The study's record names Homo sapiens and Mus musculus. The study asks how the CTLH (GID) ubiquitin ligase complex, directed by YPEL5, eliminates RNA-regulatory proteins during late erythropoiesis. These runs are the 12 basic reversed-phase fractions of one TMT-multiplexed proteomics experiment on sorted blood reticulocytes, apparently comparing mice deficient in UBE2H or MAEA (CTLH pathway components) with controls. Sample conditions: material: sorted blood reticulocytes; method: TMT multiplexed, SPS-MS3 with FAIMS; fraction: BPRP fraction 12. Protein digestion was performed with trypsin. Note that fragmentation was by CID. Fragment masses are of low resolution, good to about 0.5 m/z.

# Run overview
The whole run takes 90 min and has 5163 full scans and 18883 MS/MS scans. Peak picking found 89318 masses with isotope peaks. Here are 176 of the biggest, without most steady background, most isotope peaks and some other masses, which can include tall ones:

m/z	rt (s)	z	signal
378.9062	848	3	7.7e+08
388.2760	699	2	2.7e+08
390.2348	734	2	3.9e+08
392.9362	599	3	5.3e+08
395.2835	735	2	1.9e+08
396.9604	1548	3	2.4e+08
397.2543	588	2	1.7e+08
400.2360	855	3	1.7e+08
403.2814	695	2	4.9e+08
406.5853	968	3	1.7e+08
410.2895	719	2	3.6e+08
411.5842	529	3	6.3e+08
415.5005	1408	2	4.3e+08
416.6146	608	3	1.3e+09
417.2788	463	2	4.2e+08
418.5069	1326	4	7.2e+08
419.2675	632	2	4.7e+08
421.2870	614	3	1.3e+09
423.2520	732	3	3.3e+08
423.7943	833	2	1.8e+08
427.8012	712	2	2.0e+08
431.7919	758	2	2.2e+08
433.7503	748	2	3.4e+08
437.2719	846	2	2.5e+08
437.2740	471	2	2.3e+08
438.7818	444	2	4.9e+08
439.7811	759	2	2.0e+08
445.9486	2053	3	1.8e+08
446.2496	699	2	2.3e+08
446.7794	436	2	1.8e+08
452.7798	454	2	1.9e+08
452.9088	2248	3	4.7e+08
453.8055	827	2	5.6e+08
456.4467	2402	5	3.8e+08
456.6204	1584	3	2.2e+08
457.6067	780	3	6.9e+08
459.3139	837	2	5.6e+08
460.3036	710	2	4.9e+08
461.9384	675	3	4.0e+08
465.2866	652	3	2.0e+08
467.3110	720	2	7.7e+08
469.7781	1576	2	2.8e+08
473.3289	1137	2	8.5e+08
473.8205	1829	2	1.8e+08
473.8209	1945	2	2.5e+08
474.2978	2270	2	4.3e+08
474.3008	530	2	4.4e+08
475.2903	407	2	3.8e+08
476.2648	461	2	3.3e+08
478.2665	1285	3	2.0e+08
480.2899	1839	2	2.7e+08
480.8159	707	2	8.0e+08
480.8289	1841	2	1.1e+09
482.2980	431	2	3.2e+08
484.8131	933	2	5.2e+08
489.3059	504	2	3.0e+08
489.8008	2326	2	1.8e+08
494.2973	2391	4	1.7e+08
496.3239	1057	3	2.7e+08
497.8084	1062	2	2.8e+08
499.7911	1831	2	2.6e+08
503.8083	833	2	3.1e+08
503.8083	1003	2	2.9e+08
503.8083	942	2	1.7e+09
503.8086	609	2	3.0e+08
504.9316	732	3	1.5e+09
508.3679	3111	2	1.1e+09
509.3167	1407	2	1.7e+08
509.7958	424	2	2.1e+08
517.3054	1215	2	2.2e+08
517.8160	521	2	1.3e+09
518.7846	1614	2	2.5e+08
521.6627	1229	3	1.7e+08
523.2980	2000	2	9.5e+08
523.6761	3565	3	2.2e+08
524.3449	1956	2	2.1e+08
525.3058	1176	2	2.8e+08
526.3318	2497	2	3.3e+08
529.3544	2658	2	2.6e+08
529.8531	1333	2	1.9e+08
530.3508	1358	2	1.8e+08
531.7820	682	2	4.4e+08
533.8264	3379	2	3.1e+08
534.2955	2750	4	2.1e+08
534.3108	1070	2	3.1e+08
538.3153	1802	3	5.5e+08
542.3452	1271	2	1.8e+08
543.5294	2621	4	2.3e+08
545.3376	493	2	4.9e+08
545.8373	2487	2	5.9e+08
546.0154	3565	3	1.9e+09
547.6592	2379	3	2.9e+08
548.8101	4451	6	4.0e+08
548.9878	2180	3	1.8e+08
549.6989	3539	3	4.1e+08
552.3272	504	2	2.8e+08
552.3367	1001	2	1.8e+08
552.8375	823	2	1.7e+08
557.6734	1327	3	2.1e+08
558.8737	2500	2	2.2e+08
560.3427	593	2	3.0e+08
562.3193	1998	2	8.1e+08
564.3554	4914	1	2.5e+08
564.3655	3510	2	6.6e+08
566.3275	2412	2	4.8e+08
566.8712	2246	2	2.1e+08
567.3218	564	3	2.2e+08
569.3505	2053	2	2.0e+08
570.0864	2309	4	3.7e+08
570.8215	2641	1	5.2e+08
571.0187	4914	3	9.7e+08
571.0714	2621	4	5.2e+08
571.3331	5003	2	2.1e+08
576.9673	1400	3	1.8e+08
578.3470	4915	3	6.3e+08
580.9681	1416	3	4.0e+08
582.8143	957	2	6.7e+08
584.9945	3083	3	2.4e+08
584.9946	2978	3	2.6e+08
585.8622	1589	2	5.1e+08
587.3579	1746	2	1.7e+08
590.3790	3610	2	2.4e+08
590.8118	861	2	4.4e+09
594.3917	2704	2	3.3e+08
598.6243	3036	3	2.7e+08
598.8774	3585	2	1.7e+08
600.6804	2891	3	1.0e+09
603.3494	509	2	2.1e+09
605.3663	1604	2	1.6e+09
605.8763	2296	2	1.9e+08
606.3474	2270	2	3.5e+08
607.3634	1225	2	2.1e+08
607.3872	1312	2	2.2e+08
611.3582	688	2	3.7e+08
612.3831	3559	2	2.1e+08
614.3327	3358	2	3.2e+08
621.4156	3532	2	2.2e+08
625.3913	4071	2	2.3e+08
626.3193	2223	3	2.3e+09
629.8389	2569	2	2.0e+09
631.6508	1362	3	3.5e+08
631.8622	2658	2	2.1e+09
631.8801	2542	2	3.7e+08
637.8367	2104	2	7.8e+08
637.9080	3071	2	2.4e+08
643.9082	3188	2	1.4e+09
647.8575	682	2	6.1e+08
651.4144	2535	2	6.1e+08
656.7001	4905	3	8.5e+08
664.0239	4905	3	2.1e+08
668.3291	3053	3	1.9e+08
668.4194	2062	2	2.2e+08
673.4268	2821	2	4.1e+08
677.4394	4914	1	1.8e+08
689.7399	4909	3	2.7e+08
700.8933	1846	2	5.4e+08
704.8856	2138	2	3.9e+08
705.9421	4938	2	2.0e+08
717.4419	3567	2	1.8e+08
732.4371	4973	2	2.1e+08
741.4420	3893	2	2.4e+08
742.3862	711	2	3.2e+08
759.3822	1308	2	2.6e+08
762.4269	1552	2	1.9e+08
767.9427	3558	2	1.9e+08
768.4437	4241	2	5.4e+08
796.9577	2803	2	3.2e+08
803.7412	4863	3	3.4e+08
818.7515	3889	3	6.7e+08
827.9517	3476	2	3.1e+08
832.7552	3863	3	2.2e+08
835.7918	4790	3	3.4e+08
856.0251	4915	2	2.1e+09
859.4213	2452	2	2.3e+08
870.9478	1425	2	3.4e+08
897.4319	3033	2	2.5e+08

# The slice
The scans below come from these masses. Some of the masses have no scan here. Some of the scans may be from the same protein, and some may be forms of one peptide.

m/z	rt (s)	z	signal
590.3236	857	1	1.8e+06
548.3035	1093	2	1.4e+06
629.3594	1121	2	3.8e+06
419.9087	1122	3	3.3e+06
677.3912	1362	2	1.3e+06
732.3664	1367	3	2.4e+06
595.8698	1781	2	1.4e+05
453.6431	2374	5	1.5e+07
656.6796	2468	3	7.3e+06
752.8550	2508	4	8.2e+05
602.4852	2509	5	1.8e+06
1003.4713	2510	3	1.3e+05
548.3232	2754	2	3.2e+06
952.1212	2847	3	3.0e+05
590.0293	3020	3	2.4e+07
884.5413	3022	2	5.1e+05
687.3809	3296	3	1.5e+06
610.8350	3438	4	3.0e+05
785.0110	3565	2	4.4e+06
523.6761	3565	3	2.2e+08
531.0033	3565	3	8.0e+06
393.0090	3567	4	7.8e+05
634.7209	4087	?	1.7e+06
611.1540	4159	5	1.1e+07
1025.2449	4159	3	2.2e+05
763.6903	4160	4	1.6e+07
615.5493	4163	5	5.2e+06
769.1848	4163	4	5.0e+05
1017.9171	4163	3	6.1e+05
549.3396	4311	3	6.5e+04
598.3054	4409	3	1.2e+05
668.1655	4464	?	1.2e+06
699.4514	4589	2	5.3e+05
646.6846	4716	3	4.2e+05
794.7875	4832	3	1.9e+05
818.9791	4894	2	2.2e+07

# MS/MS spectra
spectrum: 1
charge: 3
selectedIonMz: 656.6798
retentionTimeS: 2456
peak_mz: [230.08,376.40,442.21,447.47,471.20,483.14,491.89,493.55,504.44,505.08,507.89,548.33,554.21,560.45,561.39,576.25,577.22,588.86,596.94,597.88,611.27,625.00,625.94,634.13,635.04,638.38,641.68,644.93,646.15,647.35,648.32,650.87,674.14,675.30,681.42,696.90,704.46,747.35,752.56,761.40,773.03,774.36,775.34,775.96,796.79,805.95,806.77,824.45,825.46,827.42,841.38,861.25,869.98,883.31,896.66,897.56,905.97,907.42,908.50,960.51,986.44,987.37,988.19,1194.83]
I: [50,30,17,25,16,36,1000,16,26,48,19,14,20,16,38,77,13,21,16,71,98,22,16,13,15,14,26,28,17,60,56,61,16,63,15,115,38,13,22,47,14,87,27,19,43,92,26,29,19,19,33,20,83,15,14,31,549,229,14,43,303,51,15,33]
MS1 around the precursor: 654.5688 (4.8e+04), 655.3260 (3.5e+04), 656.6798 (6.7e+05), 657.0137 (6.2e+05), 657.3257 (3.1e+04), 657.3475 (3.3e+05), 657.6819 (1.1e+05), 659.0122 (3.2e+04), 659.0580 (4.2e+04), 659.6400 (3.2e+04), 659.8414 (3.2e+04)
Potential peptides: unidentified

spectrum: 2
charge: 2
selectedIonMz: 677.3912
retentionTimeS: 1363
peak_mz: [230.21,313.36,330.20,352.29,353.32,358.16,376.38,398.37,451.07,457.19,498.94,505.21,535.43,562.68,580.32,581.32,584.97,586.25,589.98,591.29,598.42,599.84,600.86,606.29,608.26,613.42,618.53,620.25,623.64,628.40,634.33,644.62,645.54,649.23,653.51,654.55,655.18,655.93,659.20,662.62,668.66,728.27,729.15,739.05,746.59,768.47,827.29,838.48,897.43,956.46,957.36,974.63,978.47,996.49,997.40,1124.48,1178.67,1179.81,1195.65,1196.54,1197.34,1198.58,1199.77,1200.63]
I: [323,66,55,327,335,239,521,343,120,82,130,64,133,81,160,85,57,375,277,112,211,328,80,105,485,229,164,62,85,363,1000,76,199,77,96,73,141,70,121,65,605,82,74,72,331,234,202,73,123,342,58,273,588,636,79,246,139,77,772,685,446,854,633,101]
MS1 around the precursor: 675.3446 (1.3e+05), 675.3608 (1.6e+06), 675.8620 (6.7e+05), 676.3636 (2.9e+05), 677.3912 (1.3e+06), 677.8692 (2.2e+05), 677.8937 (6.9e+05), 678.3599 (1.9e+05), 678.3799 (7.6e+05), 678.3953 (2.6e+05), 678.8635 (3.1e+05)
Potential peptides:
1) [+229.1629]-QVEQLEK[+229.1629] + a sodium ion in place of a proton (+21.982 Da) (site open) | probable, 90%
Peak assignments: {"y1": 376.38, "y2": 505.21, "y3": 618.53, "y4": 746.59, "y5": 897.43, "y6": 996.49, "y6++": 498.94, "b1": 358.16, "b2": 457.19, "b3": 608.26, "b6": 978.47, "b3-NH3": 591.29, "a1": 330.20, "a3": 580.32, "prec-H2O++": 668.66, "y6 13C": 997.40}

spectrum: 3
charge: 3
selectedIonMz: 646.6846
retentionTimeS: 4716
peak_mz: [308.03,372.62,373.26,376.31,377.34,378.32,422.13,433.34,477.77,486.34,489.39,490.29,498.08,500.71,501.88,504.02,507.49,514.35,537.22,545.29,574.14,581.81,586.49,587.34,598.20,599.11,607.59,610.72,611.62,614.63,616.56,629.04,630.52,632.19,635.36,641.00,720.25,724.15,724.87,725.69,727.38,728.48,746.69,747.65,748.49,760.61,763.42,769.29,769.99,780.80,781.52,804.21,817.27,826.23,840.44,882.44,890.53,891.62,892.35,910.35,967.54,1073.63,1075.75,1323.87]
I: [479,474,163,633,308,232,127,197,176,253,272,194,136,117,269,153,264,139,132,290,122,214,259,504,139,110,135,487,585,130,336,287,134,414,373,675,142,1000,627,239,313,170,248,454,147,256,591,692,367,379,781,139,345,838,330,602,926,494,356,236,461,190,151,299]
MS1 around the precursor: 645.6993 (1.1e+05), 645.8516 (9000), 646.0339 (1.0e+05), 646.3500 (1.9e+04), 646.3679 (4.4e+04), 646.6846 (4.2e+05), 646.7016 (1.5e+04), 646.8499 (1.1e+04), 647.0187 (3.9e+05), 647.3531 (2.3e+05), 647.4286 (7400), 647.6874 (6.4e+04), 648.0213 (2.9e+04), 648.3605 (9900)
Potential peptides:
1) [+229.1629]-NRDELNGFFNTLIR | secure, 99%
Peak assignments: {"y5": 616.56, "y6": 763.42, "y7": 910.35, "y8": 967.54, "y11": 1323.87, "y12++": 720.25, "b4++": 372.62, "b6++": 486.34, "b11++": 769.29, "b12++": 826.23, "b13++": 882.44, "b11-H2O++": 760.61, "a3": 587.34, "prec-H2O+++": 641.00}

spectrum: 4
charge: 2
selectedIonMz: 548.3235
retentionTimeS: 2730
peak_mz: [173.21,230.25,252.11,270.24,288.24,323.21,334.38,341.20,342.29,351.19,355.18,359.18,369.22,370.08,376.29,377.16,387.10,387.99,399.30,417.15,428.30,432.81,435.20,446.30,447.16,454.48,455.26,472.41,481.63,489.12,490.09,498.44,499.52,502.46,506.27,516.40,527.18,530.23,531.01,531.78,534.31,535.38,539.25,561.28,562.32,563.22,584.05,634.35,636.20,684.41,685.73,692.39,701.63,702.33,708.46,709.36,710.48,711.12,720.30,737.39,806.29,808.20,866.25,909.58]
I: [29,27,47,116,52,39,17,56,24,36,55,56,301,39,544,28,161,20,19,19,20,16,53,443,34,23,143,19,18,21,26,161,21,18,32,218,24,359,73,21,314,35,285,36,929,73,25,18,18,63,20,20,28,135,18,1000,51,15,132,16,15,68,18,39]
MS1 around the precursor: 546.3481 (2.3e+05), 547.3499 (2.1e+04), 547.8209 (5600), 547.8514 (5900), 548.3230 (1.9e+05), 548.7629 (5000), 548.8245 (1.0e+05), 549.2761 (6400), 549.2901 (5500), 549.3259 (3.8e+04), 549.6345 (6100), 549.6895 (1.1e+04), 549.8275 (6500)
Potential peptides:
1) VSTVFWK[+229.1629] | secure, 99%
Peak assignments: {"y1": 376.29, "y2": 562.32, "y3": 709.36, "y5": 909.58, "y5++": 455.26, "b3": 288.24, "b4": 387.10, "b5": 534.31, "b6": 720.30, "y5-H2O++": 446.30, "b3-H2O": 270.24, "b4-H2O": 369.22, "b5-H2O": 516.40, "b6-H2O": 702.33, "a5": 506.27, "prec-H2O++": 539.25, "b4-H2O 13C": 370.08, "y1 13C": 377.16, "b4 13C": 387.99, "b5 13C": 535.38, "y2 13C": 563.22, "y3 13C": 710.48}

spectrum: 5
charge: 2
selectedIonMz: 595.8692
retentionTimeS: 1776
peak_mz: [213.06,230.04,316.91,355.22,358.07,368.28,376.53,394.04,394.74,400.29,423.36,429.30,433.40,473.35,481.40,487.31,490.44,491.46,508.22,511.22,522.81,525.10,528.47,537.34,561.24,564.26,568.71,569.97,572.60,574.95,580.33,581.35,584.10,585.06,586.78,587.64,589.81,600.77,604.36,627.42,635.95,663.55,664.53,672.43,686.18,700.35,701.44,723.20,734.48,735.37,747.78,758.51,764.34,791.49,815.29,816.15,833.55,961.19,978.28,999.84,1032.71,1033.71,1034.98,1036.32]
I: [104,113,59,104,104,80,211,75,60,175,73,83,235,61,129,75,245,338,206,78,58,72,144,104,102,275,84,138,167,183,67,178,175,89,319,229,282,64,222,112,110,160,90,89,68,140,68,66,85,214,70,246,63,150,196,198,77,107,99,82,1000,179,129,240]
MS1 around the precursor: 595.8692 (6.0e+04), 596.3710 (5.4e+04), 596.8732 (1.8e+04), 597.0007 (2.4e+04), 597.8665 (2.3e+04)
Potential peptides:
1) [+229.1629]-VAGFPGGK[+229.1629] | secure, 99%
Peak assignments: {"y1": 376.53, "y2": 433.40, "y3": 490.44, "y5": 734.48, "y6": 791.49, "b2": 400.29, "b4": 604.36, "b6": 758.51, "y3-NH3": 473.35, "a3": 429.30, "prec-H2O++": 586.78}

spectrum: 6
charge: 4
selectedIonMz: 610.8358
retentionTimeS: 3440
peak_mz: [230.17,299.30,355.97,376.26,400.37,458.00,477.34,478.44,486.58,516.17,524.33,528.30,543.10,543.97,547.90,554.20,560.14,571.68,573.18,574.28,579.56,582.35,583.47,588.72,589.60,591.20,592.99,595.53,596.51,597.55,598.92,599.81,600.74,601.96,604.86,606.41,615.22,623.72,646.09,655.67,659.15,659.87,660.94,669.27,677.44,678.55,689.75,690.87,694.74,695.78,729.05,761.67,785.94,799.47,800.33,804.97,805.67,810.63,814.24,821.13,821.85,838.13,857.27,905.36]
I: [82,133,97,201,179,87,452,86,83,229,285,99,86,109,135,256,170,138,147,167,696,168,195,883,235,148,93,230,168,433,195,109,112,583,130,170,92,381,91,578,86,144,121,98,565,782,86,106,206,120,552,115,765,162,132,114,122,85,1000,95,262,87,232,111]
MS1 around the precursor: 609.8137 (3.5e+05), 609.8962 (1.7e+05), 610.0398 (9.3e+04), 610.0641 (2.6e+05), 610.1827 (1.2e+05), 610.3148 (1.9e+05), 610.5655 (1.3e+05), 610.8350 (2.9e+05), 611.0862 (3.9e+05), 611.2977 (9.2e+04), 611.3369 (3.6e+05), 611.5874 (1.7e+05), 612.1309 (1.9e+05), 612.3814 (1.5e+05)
Potential peptides: not identified

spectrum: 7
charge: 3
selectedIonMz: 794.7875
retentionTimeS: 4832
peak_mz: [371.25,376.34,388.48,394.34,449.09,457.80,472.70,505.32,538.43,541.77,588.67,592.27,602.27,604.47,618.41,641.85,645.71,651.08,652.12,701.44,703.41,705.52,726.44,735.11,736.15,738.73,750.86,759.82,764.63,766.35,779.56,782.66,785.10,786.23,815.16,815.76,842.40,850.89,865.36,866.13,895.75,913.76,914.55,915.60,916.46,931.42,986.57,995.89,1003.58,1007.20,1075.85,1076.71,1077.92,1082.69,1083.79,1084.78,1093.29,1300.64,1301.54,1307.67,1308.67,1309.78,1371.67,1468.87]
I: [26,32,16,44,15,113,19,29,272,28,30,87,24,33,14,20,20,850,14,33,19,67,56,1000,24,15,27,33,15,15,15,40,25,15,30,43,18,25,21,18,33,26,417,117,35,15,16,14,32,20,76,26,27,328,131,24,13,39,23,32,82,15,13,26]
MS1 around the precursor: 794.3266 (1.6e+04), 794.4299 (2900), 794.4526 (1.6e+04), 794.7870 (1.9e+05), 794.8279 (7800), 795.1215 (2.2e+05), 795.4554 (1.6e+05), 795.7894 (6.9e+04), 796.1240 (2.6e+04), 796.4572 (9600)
Potential peptides:
1) [+229.1629]-TGISLNVPAPQPLC[+57.0215]ISEK[+229.1629] | secure, 99%
Peak assignments: {"y1": 376.34, "y2": 505.32, "y3": 592.27, "y4": 705.52, "y5": 865.36, "y7++": 538.43, "y9": 1300.64, "y9++": 651.08, "y11": 1468.87, "y11++": 735.11, "b5": 701.44, "b7": 914.55, "b7++": 457.80, "b9": 1082.69, "b9++": 541.77, "b11": 1307.67, "b7 13C": 915.60, "b9 13C": 1083.79, "y9 13C": 1301.54}

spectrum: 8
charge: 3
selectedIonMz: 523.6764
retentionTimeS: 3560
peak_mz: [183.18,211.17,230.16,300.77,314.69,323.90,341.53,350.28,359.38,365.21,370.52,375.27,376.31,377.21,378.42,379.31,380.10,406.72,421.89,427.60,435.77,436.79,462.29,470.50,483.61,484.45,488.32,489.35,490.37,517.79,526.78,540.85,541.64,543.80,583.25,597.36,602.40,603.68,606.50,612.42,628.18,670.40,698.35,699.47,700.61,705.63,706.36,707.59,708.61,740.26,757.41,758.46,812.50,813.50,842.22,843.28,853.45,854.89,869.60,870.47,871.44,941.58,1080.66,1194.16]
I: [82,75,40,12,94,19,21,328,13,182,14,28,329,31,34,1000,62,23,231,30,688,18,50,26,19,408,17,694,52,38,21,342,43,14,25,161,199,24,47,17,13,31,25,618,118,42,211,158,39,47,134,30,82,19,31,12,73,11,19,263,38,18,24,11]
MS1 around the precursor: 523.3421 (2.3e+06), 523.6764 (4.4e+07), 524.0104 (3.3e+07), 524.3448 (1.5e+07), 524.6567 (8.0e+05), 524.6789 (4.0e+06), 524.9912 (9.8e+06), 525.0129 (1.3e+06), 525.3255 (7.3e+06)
Potential peptides:
1) [+229.1629]-RLEEIPLIK[+229.1629] | secure, 99%
Peak assignments: {"y1": 376.31, "y2": 489.35, "y3": 602.40, "y4": 699.47, "y4++": 350.28, "y5": 812.50, "y5++": 406.72, "y6": 941.58, "b3++": 314.69, "b4": 757.41, "b4++": 379.31, "b5": 870.47, "b5++": 435.77, "b6++": 484.45, "b7": 1080.66, "b7++": 540.85, "b8++": 597.36, "y6-H2O++": 462.29, "y7-H2O++": 526.78, "b5-NH3": 853.45, "prec-H2O+++": 517.79, "y1 13C": 377.21, "y2 13C": 490.37, "y4 13C": 700.61, "b4 13C": 758.46, "y5 13C": 813.50, "b5 13C": 871.44}

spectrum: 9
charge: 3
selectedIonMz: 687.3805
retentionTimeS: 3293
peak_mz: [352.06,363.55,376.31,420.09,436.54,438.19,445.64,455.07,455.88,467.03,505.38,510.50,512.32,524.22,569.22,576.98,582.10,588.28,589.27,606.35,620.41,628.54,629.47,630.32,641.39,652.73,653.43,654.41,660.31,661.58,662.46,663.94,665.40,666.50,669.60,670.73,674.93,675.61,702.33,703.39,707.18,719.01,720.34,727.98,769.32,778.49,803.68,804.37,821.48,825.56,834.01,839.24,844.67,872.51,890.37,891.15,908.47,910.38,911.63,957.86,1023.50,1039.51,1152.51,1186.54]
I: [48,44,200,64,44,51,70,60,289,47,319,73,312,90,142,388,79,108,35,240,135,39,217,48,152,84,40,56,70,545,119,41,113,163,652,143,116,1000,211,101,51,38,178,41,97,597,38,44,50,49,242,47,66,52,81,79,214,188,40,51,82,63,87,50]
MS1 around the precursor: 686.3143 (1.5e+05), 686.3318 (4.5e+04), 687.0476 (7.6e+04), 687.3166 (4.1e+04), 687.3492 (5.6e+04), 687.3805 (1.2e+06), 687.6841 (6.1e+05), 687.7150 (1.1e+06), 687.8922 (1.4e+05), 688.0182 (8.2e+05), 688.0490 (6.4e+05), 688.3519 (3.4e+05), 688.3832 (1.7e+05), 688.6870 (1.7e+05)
Potential peptides:
1) [+229.1629]-GNDIPLALESTNTEK[+229.1629] | secure, 99%
Peak assignments: {"y1": 376.31, "y2": 505.38, "y3": 606.35, "y4": 720.34, "y6": 908.47, "b4": 629.47, "b7": 910.38, "b7++": 455.88, "b8": 1023.50, "b8++": 512.32, "b9": 1152.51, "b9++": 576.98, "b10++": 620.41, "b12++": 727.98, "b13++": 778.49, "y3-H2O": 588.28, "y4-H2O": 702.33, "y5-NH3": 804.37, "y6-H2O": 890.37, "b12-H2O++": 719.01, "b13-H2O++": 769.32, "b14-H2O++": 834.01, "y3-H2O 13C": 589.27, "b4 13C": 630.32, "y4-H2O 13C": 703.39}

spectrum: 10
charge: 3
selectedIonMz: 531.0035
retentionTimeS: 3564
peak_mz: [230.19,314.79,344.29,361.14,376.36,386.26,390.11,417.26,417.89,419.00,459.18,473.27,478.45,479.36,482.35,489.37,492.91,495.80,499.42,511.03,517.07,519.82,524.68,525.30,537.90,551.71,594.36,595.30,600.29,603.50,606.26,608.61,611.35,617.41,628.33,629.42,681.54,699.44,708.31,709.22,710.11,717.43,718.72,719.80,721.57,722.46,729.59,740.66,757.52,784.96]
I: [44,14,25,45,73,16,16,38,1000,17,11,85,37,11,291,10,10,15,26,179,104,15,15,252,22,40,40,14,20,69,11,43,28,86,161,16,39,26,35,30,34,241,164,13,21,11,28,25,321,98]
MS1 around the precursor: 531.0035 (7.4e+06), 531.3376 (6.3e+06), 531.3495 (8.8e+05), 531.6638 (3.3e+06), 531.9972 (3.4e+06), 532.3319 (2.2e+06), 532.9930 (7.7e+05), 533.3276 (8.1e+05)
Potential peptides: unidentified

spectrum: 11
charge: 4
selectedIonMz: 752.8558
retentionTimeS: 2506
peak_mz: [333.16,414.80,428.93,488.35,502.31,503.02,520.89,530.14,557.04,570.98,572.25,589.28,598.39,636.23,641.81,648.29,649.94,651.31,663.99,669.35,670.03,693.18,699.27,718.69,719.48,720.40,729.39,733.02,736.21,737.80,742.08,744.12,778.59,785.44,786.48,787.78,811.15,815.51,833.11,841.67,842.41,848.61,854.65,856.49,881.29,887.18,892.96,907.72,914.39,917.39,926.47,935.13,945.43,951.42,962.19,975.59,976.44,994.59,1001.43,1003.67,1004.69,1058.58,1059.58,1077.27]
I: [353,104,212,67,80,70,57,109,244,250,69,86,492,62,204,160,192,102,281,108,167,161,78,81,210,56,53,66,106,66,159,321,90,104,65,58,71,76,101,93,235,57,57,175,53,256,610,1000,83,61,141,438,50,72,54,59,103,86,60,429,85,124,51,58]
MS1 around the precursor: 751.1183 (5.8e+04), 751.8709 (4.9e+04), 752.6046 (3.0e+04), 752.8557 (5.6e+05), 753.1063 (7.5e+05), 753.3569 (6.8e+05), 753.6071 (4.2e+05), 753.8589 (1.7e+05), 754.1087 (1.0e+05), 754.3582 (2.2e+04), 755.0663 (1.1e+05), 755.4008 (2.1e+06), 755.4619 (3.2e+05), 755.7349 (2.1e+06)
Potential peptides:
1) [+229.1629]-LTQFHFHWGNSNDHGSEHTVDGTR | secure, 99%
Peak assignments: {"y3": 333.16, "y6": 648.29, "y7": 785.44, "y8": 914.39, "y9": 1001.43, "y10": 1058.58, "y11++": 598.39, "y17++": 935.13, "y19++": 1077.27, "y19+++": 718.69, "b3": 572.25, "b4": 719.48, "b5": 856.49, "b5++": 428.93, "b6++": 502.31, "b7++": 570.98, "b13++": 907.72, "b14++": 976.44, "b14+++": 651.31, "b21+++": 892.96, "y18-H2O++": 994.59, "y18++ or b6": 1003.67, "b4 13C": 720.40, "y7 13C": 786.48, "y10 13C": 1059.58}

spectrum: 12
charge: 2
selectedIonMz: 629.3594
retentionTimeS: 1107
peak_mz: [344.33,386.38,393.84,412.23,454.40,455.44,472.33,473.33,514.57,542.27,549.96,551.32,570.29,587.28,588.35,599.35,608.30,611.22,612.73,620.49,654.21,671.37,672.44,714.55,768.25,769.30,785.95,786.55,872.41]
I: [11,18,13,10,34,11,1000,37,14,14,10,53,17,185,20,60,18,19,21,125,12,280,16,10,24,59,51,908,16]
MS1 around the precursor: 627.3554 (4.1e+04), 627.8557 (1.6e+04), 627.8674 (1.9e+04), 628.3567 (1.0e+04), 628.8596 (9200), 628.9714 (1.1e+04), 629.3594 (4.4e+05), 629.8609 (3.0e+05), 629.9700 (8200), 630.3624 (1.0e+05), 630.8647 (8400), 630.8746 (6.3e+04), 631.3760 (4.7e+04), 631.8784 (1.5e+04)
Potential peptides:
1) [+229.1629]-RLGDDPLSR | secure, 98%
Peak assignments: {"y4": 472.33, "y5": 587.28, "b4": 671.37, "b5": 786.55, "y4-H2O": 454.40, "b5-H2O": 768.25, "b5-NH3": 769.30, "prec-H2O++": 620.49, "y4-H2O 13C": 455.44, "y4 13C": 473.33, "y5 13C": 588.35, "b4 13C": 672.44}

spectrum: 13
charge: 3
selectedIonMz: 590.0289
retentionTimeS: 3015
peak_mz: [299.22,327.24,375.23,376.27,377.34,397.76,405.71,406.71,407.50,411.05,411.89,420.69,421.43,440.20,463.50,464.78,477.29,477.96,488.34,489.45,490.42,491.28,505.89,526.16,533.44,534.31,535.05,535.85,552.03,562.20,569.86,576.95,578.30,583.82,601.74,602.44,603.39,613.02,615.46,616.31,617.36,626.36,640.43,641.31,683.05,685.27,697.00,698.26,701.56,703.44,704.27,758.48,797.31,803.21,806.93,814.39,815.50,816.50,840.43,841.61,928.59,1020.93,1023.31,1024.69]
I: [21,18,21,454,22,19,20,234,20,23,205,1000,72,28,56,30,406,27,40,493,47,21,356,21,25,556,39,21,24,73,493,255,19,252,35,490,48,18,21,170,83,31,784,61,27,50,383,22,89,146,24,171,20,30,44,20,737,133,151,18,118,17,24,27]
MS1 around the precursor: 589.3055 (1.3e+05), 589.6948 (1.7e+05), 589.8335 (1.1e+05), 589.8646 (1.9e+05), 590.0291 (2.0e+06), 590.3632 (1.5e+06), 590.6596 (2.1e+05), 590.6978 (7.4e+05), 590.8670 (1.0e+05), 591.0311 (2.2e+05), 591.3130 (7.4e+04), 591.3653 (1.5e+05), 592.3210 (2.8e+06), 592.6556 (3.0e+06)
Potential peptides:
1) [+229.1629]-VTGESHIGGVLLK[+229.1629] | secure, 99%
Peak assignments: {"y1": 376.27, "y2": 489.45, "y3": 602.44, "y4": 701.56, "y5": 758.48, "y6": 815.50, "y7": 928.59, "y7++": 464.78, "y8++": 533.44, "y9++": 576.95, "b4": 616.31, "b5": 703.44, "b6": 840.43, "b6++": 420.69, "b7++": 477.29, "b8++": 505.89, "b9++": 534.31, "b10++": 583.82, "b11++": 640.43, "b12++": 697.00, "b6-H2O++": 411.89, "y1 13C": 377.34, "y2 13C": 490.42, "y3 13C": 603.39, "b4 13C": 617.36, "b5 13C": 704.27, "y6 13C": 816.50, "b6 13C": 841.61}

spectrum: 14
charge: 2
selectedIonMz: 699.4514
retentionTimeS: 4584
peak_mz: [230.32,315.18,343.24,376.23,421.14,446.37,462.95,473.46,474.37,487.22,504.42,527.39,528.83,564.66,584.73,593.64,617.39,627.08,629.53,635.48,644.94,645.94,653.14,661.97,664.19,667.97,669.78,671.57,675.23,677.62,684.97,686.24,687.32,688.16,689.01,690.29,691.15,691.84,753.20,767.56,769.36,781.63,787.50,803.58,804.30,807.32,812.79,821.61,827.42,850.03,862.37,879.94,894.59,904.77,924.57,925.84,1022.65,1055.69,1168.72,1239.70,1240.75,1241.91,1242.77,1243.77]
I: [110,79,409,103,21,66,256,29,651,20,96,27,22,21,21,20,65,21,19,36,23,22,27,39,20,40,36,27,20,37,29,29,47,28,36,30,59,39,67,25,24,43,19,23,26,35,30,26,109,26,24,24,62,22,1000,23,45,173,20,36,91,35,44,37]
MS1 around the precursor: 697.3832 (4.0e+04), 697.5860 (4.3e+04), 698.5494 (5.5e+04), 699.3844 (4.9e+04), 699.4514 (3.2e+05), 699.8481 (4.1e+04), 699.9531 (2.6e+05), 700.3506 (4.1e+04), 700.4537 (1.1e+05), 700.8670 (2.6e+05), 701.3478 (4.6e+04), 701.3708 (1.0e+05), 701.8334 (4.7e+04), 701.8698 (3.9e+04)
Potential peptides:
1) [+229.1629]-LMPPLIQK[+229.1629] | secure, 99%
Peak assignments: {"y1": 376.23, "y2": 504.42, "y3": 617.39, "y5": 827.42, "y6": 924.57, "y6++": 462.95, "y7": 1055.69, "b1": 343.24, "b2": 474.37, "b5": 781.63, "b6": 894.59, "b7": 1022.65, "y2-NH3": 487.22, "a1": 315.18, "a2": 446.37}

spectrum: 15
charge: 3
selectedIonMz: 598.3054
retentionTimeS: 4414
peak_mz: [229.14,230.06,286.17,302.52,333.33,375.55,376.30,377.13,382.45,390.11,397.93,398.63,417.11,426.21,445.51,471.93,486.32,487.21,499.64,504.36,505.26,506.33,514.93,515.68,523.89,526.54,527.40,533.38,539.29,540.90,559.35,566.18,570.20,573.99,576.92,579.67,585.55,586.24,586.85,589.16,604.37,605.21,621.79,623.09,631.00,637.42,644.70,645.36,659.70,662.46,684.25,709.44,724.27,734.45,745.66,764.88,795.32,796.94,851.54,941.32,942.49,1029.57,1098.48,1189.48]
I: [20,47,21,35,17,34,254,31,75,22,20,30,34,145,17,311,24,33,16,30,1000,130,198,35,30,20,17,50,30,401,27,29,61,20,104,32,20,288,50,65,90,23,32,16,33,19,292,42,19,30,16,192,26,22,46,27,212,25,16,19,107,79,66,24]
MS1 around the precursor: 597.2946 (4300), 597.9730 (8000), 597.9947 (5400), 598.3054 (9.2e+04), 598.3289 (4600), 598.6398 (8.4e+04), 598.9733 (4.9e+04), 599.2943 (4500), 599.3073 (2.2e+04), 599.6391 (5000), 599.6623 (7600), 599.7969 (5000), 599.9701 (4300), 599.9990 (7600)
Potential peptides:
1) [+229.1629]-MATDFFSC[+57.0215]VEK[+229.1629] | secure, 99%
Peak assignments: {"y1": 376.30, "y2": 505.26, "y3": 604.37, "y5": 851.54, "y5++": 426.21, "y8++": 631.00, "b3": 533.38, "b5": 795.32, "b6": 942.49, "b6++": 471.93, "b7": 1029.57, "b8": 1189.48, "b9++": 644.70, "b10++": 709.44, "b8-H2O++ or y3-H2O": 586.24, "y1 13C": 377.13, "y2 13C": 506.33, "y3 13C": 605.21}

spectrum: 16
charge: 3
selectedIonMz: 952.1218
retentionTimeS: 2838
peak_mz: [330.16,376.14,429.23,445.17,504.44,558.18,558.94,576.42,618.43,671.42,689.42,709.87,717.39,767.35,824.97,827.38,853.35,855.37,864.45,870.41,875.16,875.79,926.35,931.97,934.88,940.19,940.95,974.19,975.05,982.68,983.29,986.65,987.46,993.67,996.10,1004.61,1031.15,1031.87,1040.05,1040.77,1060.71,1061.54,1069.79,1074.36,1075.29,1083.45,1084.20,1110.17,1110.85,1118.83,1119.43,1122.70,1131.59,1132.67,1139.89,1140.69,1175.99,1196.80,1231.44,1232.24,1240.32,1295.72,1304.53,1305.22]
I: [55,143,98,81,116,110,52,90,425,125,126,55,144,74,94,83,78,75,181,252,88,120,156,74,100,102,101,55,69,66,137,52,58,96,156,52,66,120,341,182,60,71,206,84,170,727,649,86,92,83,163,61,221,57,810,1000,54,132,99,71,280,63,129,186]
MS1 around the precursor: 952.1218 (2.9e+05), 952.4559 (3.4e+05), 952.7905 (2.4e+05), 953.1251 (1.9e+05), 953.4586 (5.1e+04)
Potential peptides:
1) FVESILSNNTTDDHC[+57.0215]QEFVNQK[+229.1629] | secure, 99%
Peak assignments: {"y2": 504.44, "y3": 618.43, "y4": 717.39, "y5": 864.45, "y6": 993.67, "y10++": 767.35, "y11++": 824.97, "y12++": 875.79, "y13++": 926.35, "y14++": 983.29, "y15++": 1040.05, "y16++": 1083.45, "y17++": 1139.89, "y18++": 1196.80, "y20++": 1304.53, "y20+++": 870.41, "b5": 576.42, "b6": 689.42, "b9": 1004.61, "b17++": 996.10, "b18++": 1069.79, "b19++": 1119.43, "b20++": 1175.99, "y15-H2O++": 1031.15, "y20-H2O++": 1295.72, "b4-H2O": 445.17, "b5-H2O": 558.18, "b6-H2O": 671.42, "b19-H2O++": 1110.17, "y1 or b3": 376.14, "y19++ or b21++": 1240.32}

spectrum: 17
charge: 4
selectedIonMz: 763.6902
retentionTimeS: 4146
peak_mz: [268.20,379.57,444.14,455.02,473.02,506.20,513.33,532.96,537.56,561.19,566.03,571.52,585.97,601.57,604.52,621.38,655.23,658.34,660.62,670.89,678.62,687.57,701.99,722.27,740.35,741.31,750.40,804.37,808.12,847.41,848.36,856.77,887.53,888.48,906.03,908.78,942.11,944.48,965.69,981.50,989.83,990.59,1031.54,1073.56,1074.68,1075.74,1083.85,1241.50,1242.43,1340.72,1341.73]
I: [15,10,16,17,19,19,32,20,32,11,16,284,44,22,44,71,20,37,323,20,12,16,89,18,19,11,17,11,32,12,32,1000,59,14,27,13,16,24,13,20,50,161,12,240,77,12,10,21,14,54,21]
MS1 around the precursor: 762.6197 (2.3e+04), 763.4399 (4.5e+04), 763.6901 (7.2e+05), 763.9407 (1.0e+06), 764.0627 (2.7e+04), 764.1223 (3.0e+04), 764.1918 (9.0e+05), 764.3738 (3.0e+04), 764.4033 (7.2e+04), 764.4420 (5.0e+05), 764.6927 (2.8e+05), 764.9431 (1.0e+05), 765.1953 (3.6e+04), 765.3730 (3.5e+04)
Potential peptides:
1) [+229.1629]-GLLSSAEGEPAVPVLSNHRPPQPLK[+229.1629] | secure, 99%
Peak assignments: {"y8++": 601.57, "y9++": 658.34, "y10++": 701.99, "y12++": 808.12, "y13++": 856.77, "y13+++": 571.52, "y14++": 906.03, "y14+++": 604.52, "y16++": 990.59, "y16+++": 660.62, "b3": 513.33, "b7": 887.53, "b8": 944.48, "b9": 1073.56, "b10++": 585.97, "b11": 1241.50, "b12": 1340.72, "b12++": 670.89, "b7 13C": 888.48, "b9 13C": 1074.68, "b11 13C": 1242.43, "b12 13C": 1341.73}

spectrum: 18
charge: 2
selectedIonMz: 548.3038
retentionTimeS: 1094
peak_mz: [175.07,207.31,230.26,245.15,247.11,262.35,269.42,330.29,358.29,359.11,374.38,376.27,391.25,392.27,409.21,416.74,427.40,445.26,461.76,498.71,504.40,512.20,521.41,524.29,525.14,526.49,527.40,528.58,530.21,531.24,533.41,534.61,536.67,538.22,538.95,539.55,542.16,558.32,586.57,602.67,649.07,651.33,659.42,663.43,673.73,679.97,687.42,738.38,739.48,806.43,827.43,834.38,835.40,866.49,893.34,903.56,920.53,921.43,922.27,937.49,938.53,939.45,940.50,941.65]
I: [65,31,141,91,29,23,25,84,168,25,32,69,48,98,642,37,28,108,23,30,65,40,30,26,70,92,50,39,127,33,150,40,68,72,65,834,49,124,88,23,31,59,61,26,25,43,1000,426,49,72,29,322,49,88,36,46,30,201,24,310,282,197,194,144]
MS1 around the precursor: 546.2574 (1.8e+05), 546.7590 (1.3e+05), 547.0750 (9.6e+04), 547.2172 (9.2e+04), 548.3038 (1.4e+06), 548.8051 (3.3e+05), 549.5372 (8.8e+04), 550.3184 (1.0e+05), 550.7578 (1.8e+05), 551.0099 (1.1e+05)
Potential peptides:
1) [+229.1629]-QSIEFSR | secure, 99%
Peak assignments: {"y1": 175.07, "y3": 409.21, "y4": 538.22, "y5": 651.33, "y6": 738.38, "b1": 358.29, "b2": 445.26, "b3": 558.32, "b4": 687.42, "b5": 834.38, "b6": 921.43, "y2-NH3": 245.15, "y3-H2O": 391.25, "y3-NH3": 392.27, "b6-H2O": 903.56, "a1": 330.29, "a3": 530.21, "a4": 659.42, "a5": 806.43, "prec-H2O++": 539.55, "b1 13C": 359.11, "y6 13C": 739.48, "b5 13C": 835.40, "b6 13C": 922.27}

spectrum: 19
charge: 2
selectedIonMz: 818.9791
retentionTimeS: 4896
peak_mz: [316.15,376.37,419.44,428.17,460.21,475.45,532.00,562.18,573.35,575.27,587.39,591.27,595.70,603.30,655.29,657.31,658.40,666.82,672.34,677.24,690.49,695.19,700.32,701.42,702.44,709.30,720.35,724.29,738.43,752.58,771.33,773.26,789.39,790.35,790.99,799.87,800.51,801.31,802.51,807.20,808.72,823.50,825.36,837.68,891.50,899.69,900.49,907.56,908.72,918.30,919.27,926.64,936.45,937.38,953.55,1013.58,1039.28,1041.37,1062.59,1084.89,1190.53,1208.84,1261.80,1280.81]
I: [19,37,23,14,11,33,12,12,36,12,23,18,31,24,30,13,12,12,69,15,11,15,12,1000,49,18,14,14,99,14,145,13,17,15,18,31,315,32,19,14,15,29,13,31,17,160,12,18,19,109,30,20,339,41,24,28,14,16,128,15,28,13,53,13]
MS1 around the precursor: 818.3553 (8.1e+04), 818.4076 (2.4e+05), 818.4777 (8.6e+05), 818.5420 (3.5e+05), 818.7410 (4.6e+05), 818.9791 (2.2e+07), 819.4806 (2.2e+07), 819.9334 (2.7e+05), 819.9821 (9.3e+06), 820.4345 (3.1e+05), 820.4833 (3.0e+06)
Potential peptides:
1) FSVLQYVVPEVK[+229.1629] | secure, 99%
Peak assignments: {"y1": 376.37, "y2": 475.45, "y4": 701.42, "y5": 800.51, "y6": 899.69, "y7": 1062.59, "b6": 738.43, "b7": 837.68, "b8": 936.45, "b11": 1261.80, "b8-H2O": 918.30, "a4": 419.44, "y4 13C": 702.44, "y5 13C": 801.31, "b8-H2O 13C": 919.27, "b8 13C": 937.38}

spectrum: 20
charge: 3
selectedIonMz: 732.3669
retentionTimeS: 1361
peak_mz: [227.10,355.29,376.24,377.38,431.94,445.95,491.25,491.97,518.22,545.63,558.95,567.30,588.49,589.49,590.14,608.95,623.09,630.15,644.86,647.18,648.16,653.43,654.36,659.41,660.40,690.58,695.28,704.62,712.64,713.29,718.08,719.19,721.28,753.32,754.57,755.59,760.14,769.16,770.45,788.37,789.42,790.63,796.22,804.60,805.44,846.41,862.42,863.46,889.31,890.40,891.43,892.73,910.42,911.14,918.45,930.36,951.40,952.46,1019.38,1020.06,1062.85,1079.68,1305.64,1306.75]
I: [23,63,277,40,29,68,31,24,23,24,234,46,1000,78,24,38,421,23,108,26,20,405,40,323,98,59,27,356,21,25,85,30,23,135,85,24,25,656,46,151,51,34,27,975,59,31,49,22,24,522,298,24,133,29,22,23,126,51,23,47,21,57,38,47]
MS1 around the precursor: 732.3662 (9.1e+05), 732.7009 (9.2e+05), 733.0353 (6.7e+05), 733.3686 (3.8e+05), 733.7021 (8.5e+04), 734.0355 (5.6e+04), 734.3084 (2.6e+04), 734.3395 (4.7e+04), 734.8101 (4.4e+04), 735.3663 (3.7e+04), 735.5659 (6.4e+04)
Potential peptides:
1) [+229.1629]-MYTQHPEQYEAPDK[+229.1629] | secure, 99%
Peak assignments: {"y1": 376.24, "y2": 491.25, "y3": 588.49, "y4": 659.41, "y5": 788.37, "y6": 951.40, "y9": 1305.64, "y9++": 653.43, "b4": 753.32, "b5": 890.40, "b7++": 558.95, "b8++": 623.09, "b9++": 704.62, "b10++": 769.16, "b11++": 804.60, "b13++": 910.42, "y5-H2O": 770.45, "a5": 862.42, "y1 13C": 377.38, "y3 13C": 589.49, "y4 13C": 660.40, "y5 13C": 789.42, "b5 13C": 891.43, "y6 13C": 952.46}

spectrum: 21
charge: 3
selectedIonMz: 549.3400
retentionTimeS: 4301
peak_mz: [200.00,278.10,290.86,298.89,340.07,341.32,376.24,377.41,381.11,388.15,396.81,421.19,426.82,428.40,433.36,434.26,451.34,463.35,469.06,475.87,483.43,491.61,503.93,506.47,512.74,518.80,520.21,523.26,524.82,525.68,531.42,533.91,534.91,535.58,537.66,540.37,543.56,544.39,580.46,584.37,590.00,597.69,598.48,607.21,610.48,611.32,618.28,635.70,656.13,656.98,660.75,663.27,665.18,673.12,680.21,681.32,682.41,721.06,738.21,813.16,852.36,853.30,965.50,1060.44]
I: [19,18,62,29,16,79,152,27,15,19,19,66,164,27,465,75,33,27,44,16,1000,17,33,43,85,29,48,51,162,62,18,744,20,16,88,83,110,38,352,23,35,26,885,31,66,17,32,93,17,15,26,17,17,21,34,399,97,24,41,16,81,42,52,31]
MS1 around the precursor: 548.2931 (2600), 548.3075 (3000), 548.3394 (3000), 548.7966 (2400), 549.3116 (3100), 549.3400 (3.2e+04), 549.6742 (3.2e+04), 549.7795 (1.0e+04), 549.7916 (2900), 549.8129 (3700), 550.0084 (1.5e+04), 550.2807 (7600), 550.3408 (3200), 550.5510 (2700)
Potential peptides: no reliable match

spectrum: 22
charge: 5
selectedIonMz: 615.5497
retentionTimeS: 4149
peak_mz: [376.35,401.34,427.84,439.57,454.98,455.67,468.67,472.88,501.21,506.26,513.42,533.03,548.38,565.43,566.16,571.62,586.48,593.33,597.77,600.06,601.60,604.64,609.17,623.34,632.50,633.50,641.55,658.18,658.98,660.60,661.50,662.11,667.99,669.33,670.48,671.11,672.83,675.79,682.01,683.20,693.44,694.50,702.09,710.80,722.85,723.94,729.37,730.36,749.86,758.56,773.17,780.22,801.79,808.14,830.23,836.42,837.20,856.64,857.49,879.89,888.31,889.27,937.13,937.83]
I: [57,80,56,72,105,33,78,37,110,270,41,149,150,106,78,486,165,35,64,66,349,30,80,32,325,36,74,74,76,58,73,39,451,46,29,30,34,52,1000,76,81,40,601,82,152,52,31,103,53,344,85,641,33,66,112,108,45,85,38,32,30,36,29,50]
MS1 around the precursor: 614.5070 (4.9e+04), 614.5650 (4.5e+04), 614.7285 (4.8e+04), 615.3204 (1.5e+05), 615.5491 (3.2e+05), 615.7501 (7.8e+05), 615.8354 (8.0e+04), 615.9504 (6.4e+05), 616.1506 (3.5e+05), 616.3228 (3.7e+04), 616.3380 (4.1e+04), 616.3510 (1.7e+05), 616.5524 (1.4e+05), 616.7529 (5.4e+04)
Against scan 17, this peptide measures about 21.98 Da heavier. The peaks in common include that scan's b3, y8++, y10++, y12++, y13++ and y13+++. Moved by the same mass, divided by the ion's charge: scan 17's b12++ to 682.01.
Potential peptides:
1) [+229.1629]-GLLSSAEGEPAVPVLSNHRPPQPLK[+229.1629] + a sodium ion in place of a proton (+21.982 Da) (site open) | probable, 90%
Peak assignments: {"y1": 376.35, "y3": 586.48, "y6++": 454.98, "y8++": 601.60, "y10++": 702.09, "y12++": 808.14, "y13++": 856.64, "y13+++": 571.62, "y17+++": 710.80, "b3": 513.42, "b9++": 548.38, "b11++": 632.50, "b12++": 682.01, "b13++": 730.36, "b14++": 780.22, "b15++": 836.42, "b19+++": 722.85, "b22+++": 830.23, "b6 or y11++": 758.56}

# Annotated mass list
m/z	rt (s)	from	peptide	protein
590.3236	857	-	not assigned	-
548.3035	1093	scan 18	[+229.1629]-QSIEFSR	Eif3a
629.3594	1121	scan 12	[+229.1629]-RLGDDPLSR	Eif3a
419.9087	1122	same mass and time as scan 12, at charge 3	[+229.1629]-RLGDDPLSR	Eif3a
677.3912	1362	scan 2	[+229.1629]-QVEQLEK[+229.1629] with a sodium ion in place of a proton (+21.982 Da); the site is not settled	Eif3a
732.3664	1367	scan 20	[+229.1629]-MYTQHPEQYEAPDK[+229.1629]	Tnpo2
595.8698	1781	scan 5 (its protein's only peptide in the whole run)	[+229.1629]-VAGFPGGK[+229.1629]	Afg2a (rests on one peptide)
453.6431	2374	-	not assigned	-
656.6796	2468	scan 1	not assigned	-
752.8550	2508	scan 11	[+229.1629]-LTQFHFHWGNSNDHGSEHTVDGTR	Ca1
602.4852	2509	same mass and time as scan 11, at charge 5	[+229.1629]-LTQFHFHWGNSNDHGSEHTVDGTR	Ca1
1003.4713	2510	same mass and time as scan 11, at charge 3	[+229.1629]-LTQFHFHWGNSNDHGSEHTVDGTR	Ca1
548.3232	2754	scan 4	VSTVFWK[+229.1629]	Eif3a
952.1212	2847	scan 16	FVESILSNNTTDDHC[+57.0215]QEFVNQK[+229.1629]	Huwe1
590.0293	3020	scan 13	[+229.1629]-VTGESHIGGVLLK[+229.1629]	Fermt3
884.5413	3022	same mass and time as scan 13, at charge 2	[+229.1629]-VTGESHIGGVLLK[+229.1629]	Fermt3
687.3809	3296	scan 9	[+229.1629]-GNDIPLALESTNTEK[+229.1629]	Huwe1
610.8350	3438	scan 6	not assigned	-
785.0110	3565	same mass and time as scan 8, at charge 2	[+229.1629]-RLEEIPLIK[+229.1629]	Eif3a
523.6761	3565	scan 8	[+229.1629]-RLEEIPLIK[+229.1629]	Eif3a
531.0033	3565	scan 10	not assigned	-
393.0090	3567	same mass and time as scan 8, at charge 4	[+229.1629]-RLEEIPLIK[+229.1629]	Eif3a
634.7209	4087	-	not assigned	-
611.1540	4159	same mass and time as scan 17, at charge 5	[+229.1629]-GLLSSAEGEPAVPVLSNHRPPQPLK[+229.1629]	Ca1
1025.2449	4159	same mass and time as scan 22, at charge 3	[+229.1629]-GLLSSAEGEPAVPVLSNHRPPQPLK[+229.1629] + a sodium ion in place of a proton (+21.982 Da) (site open)	Ca1
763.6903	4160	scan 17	[+229.1629]-GLLSSAEGEPAVPVLSNHRPPQPLK[+229.1629]	Ca1
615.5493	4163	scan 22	[+229.1629]-GLLSSAEGEPAVPVLSNHRPPQPLK[+229.1629] with a sodium ion in place of a proton (+21.982 Da) (unlocalised)	Ca1
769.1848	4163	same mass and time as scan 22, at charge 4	[+229.1629]-GLLSSAEGEPAVPVLSNHRPPQPLK[+229.1629], carrying a sodium ion in place of a proton (+21.982 Da) at an undetermined site	Ca1
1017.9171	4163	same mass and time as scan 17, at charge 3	[+229.1629]-GLLSSAEGEPAVPVLSNHRPPQPLK[+229.1629]	Ca1
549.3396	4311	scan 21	not assigned	-
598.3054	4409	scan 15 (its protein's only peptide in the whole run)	[+229.1629]-MATDFFSC[+57.0215]VEK[+229.1629]	Atg2b (rests on one peptide)
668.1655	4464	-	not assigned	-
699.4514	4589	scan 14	[+229.1629]-LMPPLIQK[+229.1629]	Tnpo2 (or a close relative)
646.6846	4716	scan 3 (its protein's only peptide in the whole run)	[+229.1629]-NRDELNGFFNTLIR	Tbxas1 (rests on one peptide)
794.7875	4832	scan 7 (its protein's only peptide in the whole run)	[+229.1629]-TGISLNVPAPQPLC[+57.0215]ISEK[+229.1629]	Ralgapa1 (rests on one peptide)
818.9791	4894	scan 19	FSVLQYVVPEVK[+229.1629]	Eif3a

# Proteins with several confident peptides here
- Scans 2, 4, 8, 12, 18 and 19: 6 peptides of Eukaryotic translation initiation factor 3 subunit A (Eif3a, P23116). These scans cover residues 279-285, 377-388, 448-454, 673-679, 703-711 and 877-885 of its 1344 residues.
- Scans 9 and 16: 2 peptides of E3 ubiquitin-protein ligase HUWE1 (Huwe1, Q7TMY8). These scans cover residues 776-797 and 1719-1733 of its 4377 residues.
- Scans 11, 17 and 22: 2 peptides of Carbonic anhydrase 1 (Ca1, P13634). These scans cover residues 91-114 and 229-253 of its 261 residues.
- Scans 14 and 20: 2 peptides of Transportin-2 (Tnpo2, Q99LG2). These scans cover residues 562-569 and 622-635 of its 887 residues. 1 of the peptides could also come from a close relative.